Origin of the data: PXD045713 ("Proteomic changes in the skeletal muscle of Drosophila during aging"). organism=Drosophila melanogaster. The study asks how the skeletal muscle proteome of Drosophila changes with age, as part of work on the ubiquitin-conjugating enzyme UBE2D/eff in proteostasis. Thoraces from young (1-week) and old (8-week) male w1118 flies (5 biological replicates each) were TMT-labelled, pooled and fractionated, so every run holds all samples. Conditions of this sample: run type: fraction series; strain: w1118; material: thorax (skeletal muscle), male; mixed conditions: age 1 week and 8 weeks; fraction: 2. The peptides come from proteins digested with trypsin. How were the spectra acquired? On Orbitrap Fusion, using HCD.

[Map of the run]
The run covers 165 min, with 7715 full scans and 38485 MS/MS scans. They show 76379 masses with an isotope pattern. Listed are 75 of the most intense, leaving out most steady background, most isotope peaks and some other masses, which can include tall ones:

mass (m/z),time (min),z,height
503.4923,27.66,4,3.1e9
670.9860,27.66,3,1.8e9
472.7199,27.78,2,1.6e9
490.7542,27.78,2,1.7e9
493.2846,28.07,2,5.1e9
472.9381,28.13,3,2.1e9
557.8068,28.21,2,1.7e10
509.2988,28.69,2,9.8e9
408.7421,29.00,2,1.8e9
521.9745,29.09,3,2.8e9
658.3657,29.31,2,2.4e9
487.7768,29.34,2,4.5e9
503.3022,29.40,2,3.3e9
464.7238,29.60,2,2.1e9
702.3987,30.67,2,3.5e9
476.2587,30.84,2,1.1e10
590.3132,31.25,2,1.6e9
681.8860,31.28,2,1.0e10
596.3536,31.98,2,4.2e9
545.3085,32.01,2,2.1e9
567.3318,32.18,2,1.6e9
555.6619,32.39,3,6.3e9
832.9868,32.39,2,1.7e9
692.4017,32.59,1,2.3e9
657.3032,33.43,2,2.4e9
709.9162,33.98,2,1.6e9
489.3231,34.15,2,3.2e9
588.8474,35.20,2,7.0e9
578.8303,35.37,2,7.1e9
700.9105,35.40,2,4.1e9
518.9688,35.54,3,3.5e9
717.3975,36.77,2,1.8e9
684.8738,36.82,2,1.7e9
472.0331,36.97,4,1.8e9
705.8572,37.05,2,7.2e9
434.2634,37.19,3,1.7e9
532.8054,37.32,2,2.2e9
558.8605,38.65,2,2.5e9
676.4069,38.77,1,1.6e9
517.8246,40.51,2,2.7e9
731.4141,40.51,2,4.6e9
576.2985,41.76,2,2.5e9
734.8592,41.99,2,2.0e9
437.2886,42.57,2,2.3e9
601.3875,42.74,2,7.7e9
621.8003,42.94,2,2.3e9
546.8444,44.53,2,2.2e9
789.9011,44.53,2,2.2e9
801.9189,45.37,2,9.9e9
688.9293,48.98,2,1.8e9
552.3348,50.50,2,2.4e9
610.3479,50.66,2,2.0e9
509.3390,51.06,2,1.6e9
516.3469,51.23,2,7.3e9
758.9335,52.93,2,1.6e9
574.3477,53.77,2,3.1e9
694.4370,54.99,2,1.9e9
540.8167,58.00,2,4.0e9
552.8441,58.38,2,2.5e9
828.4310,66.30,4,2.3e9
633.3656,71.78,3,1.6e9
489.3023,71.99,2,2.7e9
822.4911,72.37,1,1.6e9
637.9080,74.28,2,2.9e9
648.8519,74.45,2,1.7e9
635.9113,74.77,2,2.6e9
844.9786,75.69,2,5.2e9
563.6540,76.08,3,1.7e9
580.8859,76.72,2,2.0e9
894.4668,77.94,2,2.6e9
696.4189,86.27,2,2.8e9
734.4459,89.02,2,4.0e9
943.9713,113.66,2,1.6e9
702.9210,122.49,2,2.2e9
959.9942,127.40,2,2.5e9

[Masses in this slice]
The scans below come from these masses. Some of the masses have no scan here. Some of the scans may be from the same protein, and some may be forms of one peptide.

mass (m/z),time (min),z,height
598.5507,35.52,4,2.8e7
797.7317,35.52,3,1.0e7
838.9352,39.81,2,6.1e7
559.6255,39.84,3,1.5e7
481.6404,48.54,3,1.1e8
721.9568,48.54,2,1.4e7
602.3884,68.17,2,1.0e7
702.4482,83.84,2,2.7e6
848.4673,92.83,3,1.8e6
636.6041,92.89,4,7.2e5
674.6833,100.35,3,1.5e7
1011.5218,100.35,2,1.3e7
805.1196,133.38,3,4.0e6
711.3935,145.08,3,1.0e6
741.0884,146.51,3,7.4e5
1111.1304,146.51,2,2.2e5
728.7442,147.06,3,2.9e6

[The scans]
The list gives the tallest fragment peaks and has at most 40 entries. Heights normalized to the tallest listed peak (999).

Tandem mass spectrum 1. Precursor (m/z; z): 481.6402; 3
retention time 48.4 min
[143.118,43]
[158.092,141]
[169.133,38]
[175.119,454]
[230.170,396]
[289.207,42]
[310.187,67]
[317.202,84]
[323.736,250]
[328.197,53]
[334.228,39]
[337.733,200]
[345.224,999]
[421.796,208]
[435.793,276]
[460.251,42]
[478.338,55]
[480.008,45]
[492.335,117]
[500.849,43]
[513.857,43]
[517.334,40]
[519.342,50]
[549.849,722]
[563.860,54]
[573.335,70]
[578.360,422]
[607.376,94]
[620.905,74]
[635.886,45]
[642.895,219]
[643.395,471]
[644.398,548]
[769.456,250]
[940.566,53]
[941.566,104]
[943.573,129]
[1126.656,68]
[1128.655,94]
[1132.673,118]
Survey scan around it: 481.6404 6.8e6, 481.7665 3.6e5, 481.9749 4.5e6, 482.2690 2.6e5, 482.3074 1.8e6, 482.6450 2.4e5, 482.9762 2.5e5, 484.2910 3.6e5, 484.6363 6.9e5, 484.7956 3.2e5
Top hit: (+229.16)-SK(+229.16)PVLDGLR
Conf.: high, 99%
Fragment matches: {"y1": 175.119, "y3": 345.224, "y4": 460.251, "y5": 573.335, "y7": 769.456, "y8(2+)": 563.860, "b1": 317.202, "b2(2+)": 337.733, "b4(2+)": 435.793, "b5(2+)": 492.335, "b6(2+)": 549.849, "b7(2+)": 578.360, "y1-17": 158.092, "y3-17": 328.197, "a1": 289.207, "intact tag": 230.170}

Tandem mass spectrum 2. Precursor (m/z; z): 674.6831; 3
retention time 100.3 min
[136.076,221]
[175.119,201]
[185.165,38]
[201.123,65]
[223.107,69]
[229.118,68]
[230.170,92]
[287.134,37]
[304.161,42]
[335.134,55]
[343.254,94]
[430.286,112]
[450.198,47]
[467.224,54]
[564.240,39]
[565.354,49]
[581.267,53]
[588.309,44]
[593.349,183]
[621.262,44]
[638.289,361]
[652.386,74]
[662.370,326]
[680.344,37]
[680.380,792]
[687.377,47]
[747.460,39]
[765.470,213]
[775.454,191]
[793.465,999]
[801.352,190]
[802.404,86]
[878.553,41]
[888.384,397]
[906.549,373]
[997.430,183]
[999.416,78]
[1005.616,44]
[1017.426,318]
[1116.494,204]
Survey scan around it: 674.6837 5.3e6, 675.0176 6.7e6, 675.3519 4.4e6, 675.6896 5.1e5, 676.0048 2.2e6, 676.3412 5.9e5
Top hit: (+229.16)-LSYSLIVESYGNYER
Conf.: high, 99%
Fragment matches: {"y1": 175.119, "y2": 304.161, "y3": 467.224, "y4": 581.267, "y5": 638.289, "y6": 801.352, "y7": 888.384, "y8": 1017.426, "y9": 1116.494, "b1": 343.254, "b2": 430.286, "b3": 593.349, "b4": 680.380, "b5": 793.465, "b6": 906.549, "b7": 1005.616, "y2-17": 287.134, "y3-17": 450.198, "y4-17": 564.240, "y5-17": 621.262, "y8-18": 999.416, "b4-18": 662.370, "b5-18": 775.454, "a3": 565.354, "a4": 652.386, "a5": 765.470, "a6": 878.553, "int SL": 201.123, "int VE": 229.118, "int YGN": 335.134, "immonium Y": 136.076, "intact tag": 230.170}
Looks chimeric with: (+229.16)-YDATSDDLIDVIEGNR, charge 3, m/z 675.67; its peaks: y5 588.309, b4 680.344, y6 687.377, y7 802.404, b7 997.430

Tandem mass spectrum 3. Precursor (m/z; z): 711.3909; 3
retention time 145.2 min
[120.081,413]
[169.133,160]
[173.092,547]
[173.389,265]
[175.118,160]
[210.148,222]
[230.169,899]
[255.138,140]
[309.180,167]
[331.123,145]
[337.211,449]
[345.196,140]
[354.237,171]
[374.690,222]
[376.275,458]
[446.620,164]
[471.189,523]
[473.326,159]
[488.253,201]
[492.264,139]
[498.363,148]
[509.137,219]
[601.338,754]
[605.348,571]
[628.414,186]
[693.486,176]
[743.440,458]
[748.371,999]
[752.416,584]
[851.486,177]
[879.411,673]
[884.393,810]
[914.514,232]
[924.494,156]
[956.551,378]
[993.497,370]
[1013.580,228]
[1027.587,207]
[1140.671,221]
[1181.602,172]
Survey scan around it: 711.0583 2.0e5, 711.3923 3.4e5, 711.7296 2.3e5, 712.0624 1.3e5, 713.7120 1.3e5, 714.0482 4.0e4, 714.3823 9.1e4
Top hit: (+229.16)-EEIM(+15.99)MILANVDNILIR
Conf.: high, 99%
Fragment matches: {"y1": 175.118, "y5": 628.414, "y6": 743.440, "y8": 956.551, "y9": 1027.587, "y10": 1140.671, "b2": 488.253, "b3": 601.338, "b4": 748.371, "b5": 879.411, "intact tag": 230.169}

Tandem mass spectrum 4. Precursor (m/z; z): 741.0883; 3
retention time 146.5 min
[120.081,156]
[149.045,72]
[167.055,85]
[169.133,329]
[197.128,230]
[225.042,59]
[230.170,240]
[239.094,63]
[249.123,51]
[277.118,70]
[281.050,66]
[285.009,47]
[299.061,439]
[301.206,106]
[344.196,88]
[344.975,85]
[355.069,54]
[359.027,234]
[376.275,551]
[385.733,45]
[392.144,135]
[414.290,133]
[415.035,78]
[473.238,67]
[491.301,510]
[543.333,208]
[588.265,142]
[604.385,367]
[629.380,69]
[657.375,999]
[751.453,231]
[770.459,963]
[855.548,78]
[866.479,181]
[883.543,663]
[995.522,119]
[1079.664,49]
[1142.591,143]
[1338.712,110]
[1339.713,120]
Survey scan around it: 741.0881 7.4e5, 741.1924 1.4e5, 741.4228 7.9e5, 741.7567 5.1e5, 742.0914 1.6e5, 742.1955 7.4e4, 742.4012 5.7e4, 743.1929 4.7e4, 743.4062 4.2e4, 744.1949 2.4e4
Top hit: (+229.16)-AIENLLPVFEDFLDK(+229.16)
Conf.: high, 99%
Fragment matches: {"y1": 376.275, "y2": 491.301, "y3": 604.385, "y4": 751.453, "y5": 866.479, "y6": 995.522, "y7": 1142.591, "y9": 1338.712, "b1": 301.206, "b2": 414.290, "b3": 543.333, "b4": 657.375, "b5": 770.459, "b6": 883.543, "b8": 1079.664, "a4": 629.380, "a6": 855.548, "int PV-28": 169.133, "int PV": 197.128, "int FE-28": 249.123, "int FE": 277.118, "int PVF": 344.196, "int FED": 392.144, "int PVFE": 473.238, "int PVFED": 588.265, "immonium F": 120.081, "intact tag": 230.170, "y9 M+1": 1339.713}

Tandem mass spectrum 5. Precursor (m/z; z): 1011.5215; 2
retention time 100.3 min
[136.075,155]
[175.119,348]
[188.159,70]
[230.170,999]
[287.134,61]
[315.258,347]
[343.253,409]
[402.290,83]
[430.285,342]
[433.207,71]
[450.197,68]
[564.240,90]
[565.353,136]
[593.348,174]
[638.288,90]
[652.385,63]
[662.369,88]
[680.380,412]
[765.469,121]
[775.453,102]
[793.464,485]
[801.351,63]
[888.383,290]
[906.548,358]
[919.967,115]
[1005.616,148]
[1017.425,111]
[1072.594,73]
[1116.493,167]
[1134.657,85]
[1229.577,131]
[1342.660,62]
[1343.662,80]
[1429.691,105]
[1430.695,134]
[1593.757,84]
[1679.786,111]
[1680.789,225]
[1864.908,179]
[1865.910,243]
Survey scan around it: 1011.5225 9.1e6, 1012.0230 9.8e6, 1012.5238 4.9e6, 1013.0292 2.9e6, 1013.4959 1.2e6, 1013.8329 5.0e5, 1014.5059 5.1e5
Same neutral mass as scan 2, at another charge and at about the same time. Shared peaks include scan 2's b6, b7, y1, y5, y6, y7, y8 and y9.
Top hit: (+229.16)-LSYSLIVESYGNYER
Conf.: high, 99%
Fragment matches: {"y1": 175.119, "y5": 638.288, "y6": 801.351, "y7": 888.383, "y8": 1017.425, "y9": 1116.493, "y10": 1229.577, "y11": 1342.660, "y12": 1429.691, "y14": 1679.786, "b1": 343.253, "b2": 430.285, "b3": 593.348, "b4": 680.380, "b5": 793.464, "b6": 906.548, "b7": 1005.616, "b8": 1134.657, "y2-17": 287.134, "y3-17": 450.197, "y4-17": 564.240, "b4-18": 662.369, "b5-18": 775.453, "a1": 315.258, "a2": 402.290, "a3": 565.353, "a4": 652.385, "a5": 765.469, "immonium Y": 136.075, "intact tag": 230.170, "y11 M+1": 1343.662, "y12 M+1": 1430.695}

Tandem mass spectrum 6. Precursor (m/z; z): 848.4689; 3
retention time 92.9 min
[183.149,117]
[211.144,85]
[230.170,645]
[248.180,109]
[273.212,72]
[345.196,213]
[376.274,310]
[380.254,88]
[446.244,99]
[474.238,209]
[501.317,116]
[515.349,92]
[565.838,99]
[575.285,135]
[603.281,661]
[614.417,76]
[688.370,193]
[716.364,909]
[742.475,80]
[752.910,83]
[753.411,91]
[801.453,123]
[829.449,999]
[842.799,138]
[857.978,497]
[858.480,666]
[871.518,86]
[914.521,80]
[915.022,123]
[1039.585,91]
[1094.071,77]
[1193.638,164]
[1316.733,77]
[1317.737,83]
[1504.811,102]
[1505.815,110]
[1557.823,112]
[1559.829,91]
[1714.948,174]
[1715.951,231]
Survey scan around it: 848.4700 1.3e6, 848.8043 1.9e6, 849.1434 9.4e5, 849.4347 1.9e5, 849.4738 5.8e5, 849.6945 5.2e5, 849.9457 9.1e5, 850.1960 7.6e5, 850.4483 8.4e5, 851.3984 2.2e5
Top hit: (+229.16)-DEELLPLSTGEELEQVRK(+229.16)
Conf.: high, 99%
Fragment matches: {"y1": 376.274, "y4(2+)": 380.254, "y6(2+)": 501.317, "y7(2+)": 565.838, "y9": 1316.733, "y11": 1504.811, "y11(2+)": 752.910, "y13": 1714.948, "y13(2+)": 857.978, "y14(2+)": 914.521, "b1": 345.196, "b2": 474.238, "b3": 603.281, "b4": 716.364, "b5": 829.449, "b7": 1039.585, "y2-17": 515.349, "y3-17": 614.417, "y4-17": 742.475, "y5-17": 871.518, "a2": 446.244, "a3": 575.285, "a4": 688.370, "a5": 801.453, "precursor-17(3+)": 842.799, "int LP-28": 183.149, "int LP": 211.144, "intact tag": 230.170, "y11(2+) M+1": 753.411, "y13(2+) M+1": 858.480, "y14(2+) M+1": 915.022, "y9 M+1": 1317.737, "y11 M+1": 1505.815, "y13 M+1": 1715.951}

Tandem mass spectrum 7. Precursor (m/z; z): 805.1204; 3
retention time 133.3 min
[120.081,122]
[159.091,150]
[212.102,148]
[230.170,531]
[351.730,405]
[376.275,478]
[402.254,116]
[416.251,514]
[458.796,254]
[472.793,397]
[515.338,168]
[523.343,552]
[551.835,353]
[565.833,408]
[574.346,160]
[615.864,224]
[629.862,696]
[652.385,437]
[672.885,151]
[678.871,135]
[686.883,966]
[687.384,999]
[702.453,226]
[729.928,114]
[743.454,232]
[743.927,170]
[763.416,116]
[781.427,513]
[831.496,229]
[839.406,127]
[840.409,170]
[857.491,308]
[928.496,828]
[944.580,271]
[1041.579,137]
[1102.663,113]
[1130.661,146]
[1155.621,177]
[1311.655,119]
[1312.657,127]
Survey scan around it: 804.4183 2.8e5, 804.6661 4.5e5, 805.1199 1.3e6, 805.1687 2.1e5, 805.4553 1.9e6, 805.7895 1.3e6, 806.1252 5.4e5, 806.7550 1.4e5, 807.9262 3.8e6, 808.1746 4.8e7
Top hit: (+229.16)-K(+229.16)DELWQNIFEEFK(+229.16)
Conf.: fairly high, 90%
Fragment matches: {"y1": 376.275, "y2": 523.343, "y3": 652.385, "y4": 781.427, "y5": 928.496, "y6": 1041.579, "y7": 1155.621, "b2": 702.453, "b2(2+)": 351.730, "b3": 831.496, "b3(2+)": 416.251, "b4": 944.580, "b4(2+)": 472.793, "b5": 1130.661, "b5(2+)": 565.833, "b6(2+)": 629.862, "b7(2+)": 686.883, "y4-18": 763.416, "a5": 1102.663, "immonium F": 120.081, "immonium W": 159.091, "intact tag": 230.170, "b7(2+) M+1": 687.384}

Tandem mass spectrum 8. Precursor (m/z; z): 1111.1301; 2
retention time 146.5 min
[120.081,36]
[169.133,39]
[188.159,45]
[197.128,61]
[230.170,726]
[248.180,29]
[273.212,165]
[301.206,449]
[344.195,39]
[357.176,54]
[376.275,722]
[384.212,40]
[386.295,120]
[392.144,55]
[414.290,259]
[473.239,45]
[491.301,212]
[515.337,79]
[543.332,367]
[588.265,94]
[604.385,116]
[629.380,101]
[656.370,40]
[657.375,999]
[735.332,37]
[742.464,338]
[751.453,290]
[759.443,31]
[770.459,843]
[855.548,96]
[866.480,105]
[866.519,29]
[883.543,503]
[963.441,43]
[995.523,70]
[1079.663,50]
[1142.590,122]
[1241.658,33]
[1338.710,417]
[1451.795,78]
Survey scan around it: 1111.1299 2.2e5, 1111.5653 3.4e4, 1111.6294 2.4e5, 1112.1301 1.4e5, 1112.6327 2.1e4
The same neutral mass as scan 4, at another charge and at about the same time. The peaks in common include scan 4's y1, y2, y3, y4, y5, y6, y7 and y9.
Top hit: (+229.16)-AIENLLPVFEDFLDK(+229.16)
Conf.: high, 99%
Fragment matches: {"y1": 376.275, "y2": 491.301, "y3": 604.385, "y4": 751.453, "y5": 866.480, "y6": 995.523, "y7": 1142.590, "y8": 1241.658, "y9": 1338.710, "y10": 1451.795, "b1": 301.206, "b2": 414.290, "b3": 543.332, "b4": 657.375, "b5": 770.459, "b6": 883.543, "b8": 1079.663, "b6-17": 866.519, "a1": 273.212, "a2": 386.295, "a3": 515.337, "a4": 629.380, "a5": 742.464, "a6": 855.548, "int PV-28": 169.133, "int PV": 197.128, "int PVF": 344.195, "int IEN": 357.176, "int FED": 392.144, "int PVFE": 473.239, "int PVFED": 588.265, "int PVFEDF": 735.332, "immonium F": 120.081, "intact tag": 230.170}

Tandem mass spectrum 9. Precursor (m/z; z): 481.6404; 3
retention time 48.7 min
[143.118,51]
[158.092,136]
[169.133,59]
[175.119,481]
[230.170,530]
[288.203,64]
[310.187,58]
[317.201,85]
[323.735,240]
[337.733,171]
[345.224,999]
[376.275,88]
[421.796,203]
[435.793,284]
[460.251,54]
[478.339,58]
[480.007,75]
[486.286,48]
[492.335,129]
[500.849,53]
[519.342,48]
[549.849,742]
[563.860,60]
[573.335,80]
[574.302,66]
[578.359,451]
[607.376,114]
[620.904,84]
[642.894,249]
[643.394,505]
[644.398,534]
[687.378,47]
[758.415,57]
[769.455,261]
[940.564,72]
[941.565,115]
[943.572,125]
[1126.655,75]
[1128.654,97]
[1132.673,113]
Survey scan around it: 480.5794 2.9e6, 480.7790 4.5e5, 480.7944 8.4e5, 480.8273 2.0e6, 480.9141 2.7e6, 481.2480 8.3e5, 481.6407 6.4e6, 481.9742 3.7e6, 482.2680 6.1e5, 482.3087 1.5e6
Same precursor as scan 1 and at about the same time. Recurring here: scan 1's b6(2+), b7(2+), y1, y3, y4, y5, y7 and y8(2+).
Top hit: (+229.16)-SK(+229.16)PVLDGLR
Conf.: high, 99%
Fragment matches: {"y1": 175.119, "y2": 288.203, "y3": 345.224, "y4": 460.251, "y5": 573.335, "y7": 769.455, "y8(2+)": 563.860, "b1": 317.201, "b2(2+)": 337.733, "b4(2+)": 435.793, "b5(2+)": 492.335, "b6(2+)": 549.849, "b7(2+)": 578.359, "y1-17": 158.092, "intact tag": 230.170}

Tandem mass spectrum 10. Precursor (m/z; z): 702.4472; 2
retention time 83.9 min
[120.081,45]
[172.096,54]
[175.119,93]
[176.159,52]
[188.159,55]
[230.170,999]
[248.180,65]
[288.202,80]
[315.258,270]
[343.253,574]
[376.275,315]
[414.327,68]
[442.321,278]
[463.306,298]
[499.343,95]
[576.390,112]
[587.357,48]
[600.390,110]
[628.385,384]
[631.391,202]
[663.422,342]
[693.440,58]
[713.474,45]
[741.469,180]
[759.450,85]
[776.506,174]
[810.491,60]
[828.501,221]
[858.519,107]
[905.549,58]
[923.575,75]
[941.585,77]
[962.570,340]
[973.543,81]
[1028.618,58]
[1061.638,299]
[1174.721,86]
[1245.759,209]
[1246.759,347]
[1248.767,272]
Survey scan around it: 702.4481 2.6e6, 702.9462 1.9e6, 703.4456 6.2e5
Top hit: (+229.16)-LVGEISISK(+229.16)
Conf.: high, 99%
Fragment matches: {"y1": 376.275, "y2": 463.306, "y3": 576.390, "y4": 663.422, "y5": 776.506, "y6": 905.549, "y7": 962.570, "y8": 1061.638, "b1": 343.253, "b2": 442.321, "b3": 499.343, "b4": 628.385, "b5": 741.469, "b6": 828.501, "b7": 941.585, "b8": 1028.618, "b6-18": 810.491, "b7-18": 923.575, "a1": 315.258, "a2": 414.327, "a4": 600.390, "a5": 713.474, "precursor-18(2+)": 693.440, "intact tag": 230.170}

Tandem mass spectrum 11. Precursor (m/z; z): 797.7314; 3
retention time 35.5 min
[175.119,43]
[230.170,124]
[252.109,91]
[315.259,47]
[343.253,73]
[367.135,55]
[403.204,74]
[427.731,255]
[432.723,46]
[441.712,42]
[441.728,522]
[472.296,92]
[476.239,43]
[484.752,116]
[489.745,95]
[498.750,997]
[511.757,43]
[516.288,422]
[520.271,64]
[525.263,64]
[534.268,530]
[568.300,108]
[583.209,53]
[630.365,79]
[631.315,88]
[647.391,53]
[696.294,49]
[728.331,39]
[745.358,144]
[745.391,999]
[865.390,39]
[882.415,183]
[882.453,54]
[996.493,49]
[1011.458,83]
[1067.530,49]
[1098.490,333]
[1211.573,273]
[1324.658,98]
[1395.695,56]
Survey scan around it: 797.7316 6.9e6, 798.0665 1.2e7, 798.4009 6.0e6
Top hit: (+229.16)-IEGTDHNAIISEHNDLGNGR
Conf.: high, 99%
Fragment matches: {"y1": 175.119, "y4": 403.204, "y5": 516.288, "y6": 631.315, "y7": 745.358, "y8": 882.415, "y8(2+)": 441.712, "y9": 1011.458, "y10": 1098.490, "y11": 1211.573, "y12": 1324.658, "y13": 1395.695, "b1": 343.253, "b2": 472.296, "b4": 630.365, "b5": 745.391, "b6": 882.453, "b6(2+)": 441.728, "b7": 996.493, "b7(2+)": 498.750, "b8": 1067.530, "b8(2+)": 534.268, "y7-17": 728.331, "y8-17": 865.390, "b6-18(2+)": 432.723, "b7-18(2+)": 489.745, "b8-18(2+)": 525.263, "a1": 315.259, "int HN": 252.109, "int DHN": 367.135, "intact tag": 230.170}

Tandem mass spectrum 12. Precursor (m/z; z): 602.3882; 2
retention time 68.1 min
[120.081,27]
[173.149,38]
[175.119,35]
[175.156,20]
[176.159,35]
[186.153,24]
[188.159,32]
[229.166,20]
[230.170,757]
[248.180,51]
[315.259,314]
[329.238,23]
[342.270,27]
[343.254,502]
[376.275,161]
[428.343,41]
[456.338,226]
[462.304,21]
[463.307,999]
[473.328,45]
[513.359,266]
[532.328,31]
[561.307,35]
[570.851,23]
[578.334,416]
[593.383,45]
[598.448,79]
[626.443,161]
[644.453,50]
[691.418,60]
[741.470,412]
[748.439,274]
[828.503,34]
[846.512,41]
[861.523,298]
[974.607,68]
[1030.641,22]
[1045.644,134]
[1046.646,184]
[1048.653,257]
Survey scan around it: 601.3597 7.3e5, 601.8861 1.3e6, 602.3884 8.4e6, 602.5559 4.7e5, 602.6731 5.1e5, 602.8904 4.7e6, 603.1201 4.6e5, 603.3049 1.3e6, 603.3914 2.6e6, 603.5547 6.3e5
Top hit: (+229.16)-IIGIDSK(+229.16)
Conf.: medium, 75%
Other candidates: (+229.16)-LIGIDSK(+229.16) (very low, 10%); (+229.16)-LIGLDSK(+229.16) (very low, 10%)
Mass alone cannot separate the I and L versions.
Fragment matches for the leading candidate: {"y1": 376.275, "y2": 463.307, "y3": 578.334, "y4": 691.418, "y5": 748.439, "y6": 861.523, "b1": 343.254, "b2": 456.338, "b3": 513.359, "b4": 626.443, "b5": 741.470, "b6": 828.503, "y3-17": 561.307, "a1": 315.259, "a2": 428.343, "a4": 598.448, "precursor-18(2+)": 593.383, "intact tag": 230.170}

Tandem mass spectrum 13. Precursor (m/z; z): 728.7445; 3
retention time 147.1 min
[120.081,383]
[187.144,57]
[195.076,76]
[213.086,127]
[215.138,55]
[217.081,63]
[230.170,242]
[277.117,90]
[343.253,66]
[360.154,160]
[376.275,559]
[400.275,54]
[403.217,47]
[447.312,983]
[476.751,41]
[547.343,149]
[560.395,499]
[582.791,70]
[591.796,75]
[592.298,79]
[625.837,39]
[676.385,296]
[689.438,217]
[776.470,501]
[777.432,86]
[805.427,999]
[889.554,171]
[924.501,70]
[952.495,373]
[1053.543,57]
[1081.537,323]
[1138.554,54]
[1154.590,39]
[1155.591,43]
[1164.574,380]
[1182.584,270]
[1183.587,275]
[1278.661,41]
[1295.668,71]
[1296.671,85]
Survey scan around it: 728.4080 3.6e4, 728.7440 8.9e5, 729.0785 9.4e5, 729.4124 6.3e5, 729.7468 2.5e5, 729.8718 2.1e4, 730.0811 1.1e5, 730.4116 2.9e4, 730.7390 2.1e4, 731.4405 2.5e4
Top hit: (+229.16)-LGFEEFETLLSEIAK(+229.16)
Conf.: high, 99%
Fragment matches: {"y1": 376.275, "y2": 447.312, "y3": 560.395, "y4": 689.438, "y5": 776.470, "y6": 889.554, "b1": 343.253, "b2": 400.275, "b3": 547.343, "b4": 676.385, "b5": 805.427, "b6": 952.495, "b7": 1081.537, "b8": 1182.584, "b9": 1295.668, "b8-18": 1164.574, "a5": 777.432, "a6": 924.501, "a7": 1053.543, "a8": 1154.590, "int TL-28": 187.144, "int TL": 215.138, "int SE": 217.081, "int FE": 277.117, "immonium F": 120.081, "intact tag": 230.170, "a8 M+1": 1155.591, "b8 M+1": 1183.587, "b9 M+1": 1296.671}

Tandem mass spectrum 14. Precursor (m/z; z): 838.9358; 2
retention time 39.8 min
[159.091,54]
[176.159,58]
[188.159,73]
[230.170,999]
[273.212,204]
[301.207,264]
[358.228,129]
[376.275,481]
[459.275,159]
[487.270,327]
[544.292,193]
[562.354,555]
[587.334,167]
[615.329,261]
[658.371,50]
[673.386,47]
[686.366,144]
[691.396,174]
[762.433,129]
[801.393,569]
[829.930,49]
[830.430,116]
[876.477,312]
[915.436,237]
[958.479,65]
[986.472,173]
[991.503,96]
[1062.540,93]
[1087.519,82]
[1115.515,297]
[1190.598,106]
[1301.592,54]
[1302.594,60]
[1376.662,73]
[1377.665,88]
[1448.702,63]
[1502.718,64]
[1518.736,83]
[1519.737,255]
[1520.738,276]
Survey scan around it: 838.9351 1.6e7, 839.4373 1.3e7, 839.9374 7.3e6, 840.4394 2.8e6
Top hit: (+229.16)-AGEGAADNAEWK(+229.16)
Conf.: high, 99%
Fragment matches: {"y1": 376.275, "y2": 562.354, "y3": 691.396, "y4": 762.433, "y5": 876.477, "y6": 991.503, "y7": 1062.540, "y9": 1190.598, "y11": 1376.662, "b1": 301.207, "b2": 358.228, "b3": 487.270, "b4": 544.292, "b5": 615.329, "b6": 686.366, "b7": 801.393, "b8": 915.436, "b9": 986.472, "b10": 1115.515, "b11": 1301.592, "y3-18": 673.386, "a1": 273.212, "a3": 459.275, "a5": 587.334, "a6": 658.371, "a9": 958.479, "a10": 1087.519, "precursor-18(2+)": 829.930, "immonium W": 159.091, "intact tag": 230.170, "b11 M+1": 1302.594, "y11 M+1": 1377.665}

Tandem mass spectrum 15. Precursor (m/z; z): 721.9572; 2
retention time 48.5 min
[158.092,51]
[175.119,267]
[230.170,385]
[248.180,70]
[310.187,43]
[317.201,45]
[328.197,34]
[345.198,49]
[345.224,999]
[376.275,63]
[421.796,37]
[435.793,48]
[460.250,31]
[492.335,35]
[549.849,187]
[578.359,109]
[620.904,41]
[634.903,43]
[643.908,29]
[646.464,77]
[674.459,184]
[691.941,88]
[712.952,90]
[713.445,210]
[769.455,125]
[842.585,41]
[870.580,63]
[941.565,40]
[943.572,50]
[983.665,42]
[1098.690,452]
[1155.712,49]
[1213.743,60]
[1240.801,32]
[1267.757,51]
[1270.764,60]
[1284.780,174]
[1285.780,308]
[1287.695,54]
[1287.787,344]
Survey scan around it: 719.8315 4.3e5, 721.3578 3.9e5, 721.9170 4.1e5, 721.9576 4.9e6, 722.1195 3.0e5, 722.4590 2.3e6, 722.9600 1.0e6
Same neutral mass as scan 9, at another charge and at about the same time. Recurring here: scan 9's b4(2+), b5(2+), b6(2+), b7(2+), y1, y3, y4 and y7.
Top hit: (+229.16)-SK(+229.16)PVLDGLR
Conf.: high, 99%
Fragment matches: {"y1": 175.119, "y3": 345.224, "y4": 460.250, "y7": 769.455, "b1": 317.201, "b2": 674.459, "b4": 870.580, "b4(2+)": 435.793, "b5": 983.665, "b5(2+)": 492.335, "b6": 1098.690, "b6(2+)": 549.849, "b7": 1155.712, "b7(2+)": 578.359, "b8(2+)": 634.903, "y1-17": 158.092, "y3-17": 328.197, "a2": 646.464, "a4": 842.585, "precursor-18(2+)": 712.952, "precursor-17(2+)": 713.445, "intact tag": 230.170}

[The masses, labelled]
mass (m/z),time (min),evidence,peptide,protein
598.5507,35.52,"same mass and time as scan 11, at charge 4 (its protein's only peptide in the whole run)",(+229.16)-IEGTDHNAIISEHNDLGNGR,cpa (rests on one peptide)
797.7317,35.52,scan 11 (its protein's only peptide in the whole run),(+229.16)-IEGTDHNAIISEHNDLGNGR,cpa (rests on one peptide)
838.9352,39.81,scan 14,(+229.16)-AGEGAADNAEWK(+229.16),FI06040p (B5RIY3)
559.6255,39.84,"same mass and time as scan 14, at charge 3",(+229.16)-AGEGAADNAEWK(+229.16),FI06040p (B5RIY3)
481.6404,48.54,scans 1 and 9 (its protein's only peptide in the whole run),(+229.16)-SK(+229.16)PVLDGLR,sals (rests on one peptide)
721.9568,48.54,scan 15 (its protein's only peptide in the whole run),(+229.16)-SK(+229.16)PVLDGLR,sals (rests on one peptide)
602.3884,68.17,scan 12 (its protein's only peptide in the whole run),(+229.16)-IIGIDSK(+229.16) (I or L uncertain),Lmpt (rests on one peptide)
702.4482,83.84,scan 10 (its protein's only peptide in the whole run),(+229.16)-LVGEISISK(+229.16),SD03973p (Q7K490) (rests on one peptide)
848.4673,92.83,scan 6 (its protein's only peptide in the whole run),(+229.16)-DEELLPLSTGEELEQVRK(+229.16),mst (rests on one peptide)
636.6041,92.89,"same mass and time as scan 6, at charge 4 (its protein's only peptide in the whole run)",(+229.16)-DEELLPLSTGEELEQVRK(+229.16),mst (rests on one peptide)
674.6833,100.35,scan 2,(+229.16)-LSYSLIVESYGNYER,trol
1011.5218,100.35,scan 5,(+229.16)-LSYSLIVESYGNYER,trol
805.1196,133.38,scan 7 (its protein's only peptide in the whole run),(+229.16)-K(+229.16)DELWQNIFEEFK(+229.16),GH07914p (Q961T9) (rests on one peptide)
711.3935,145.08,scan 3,(+229.16)-EEIM(+15.99)MILANVDNILIR,trol
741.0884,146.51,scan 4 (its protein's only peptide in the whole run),(+229.16)-AIENLLPVFEDFLDK(+229.16),l(3)80Fj (rests on one peptide)
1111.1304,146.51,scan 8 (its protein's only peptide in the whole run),(+229.16)-AIENLLPVFEDFLDK(+229.16),l(3)80Fj (rests on one peptide)
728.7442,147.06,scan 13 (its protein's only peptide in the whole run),(+229.16)-LGFEEFETLLSEIAK(+229.16),CalpA (rests on one peptide)

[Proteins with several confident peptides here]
- Scans 2, 3 and 5: 2 peptides of Terribly reduced optic lobes, isoform BD (trol, A0ACD4DAU3). These scans cover residues 1828-1843 and 2484-2498 of its 4489 residues.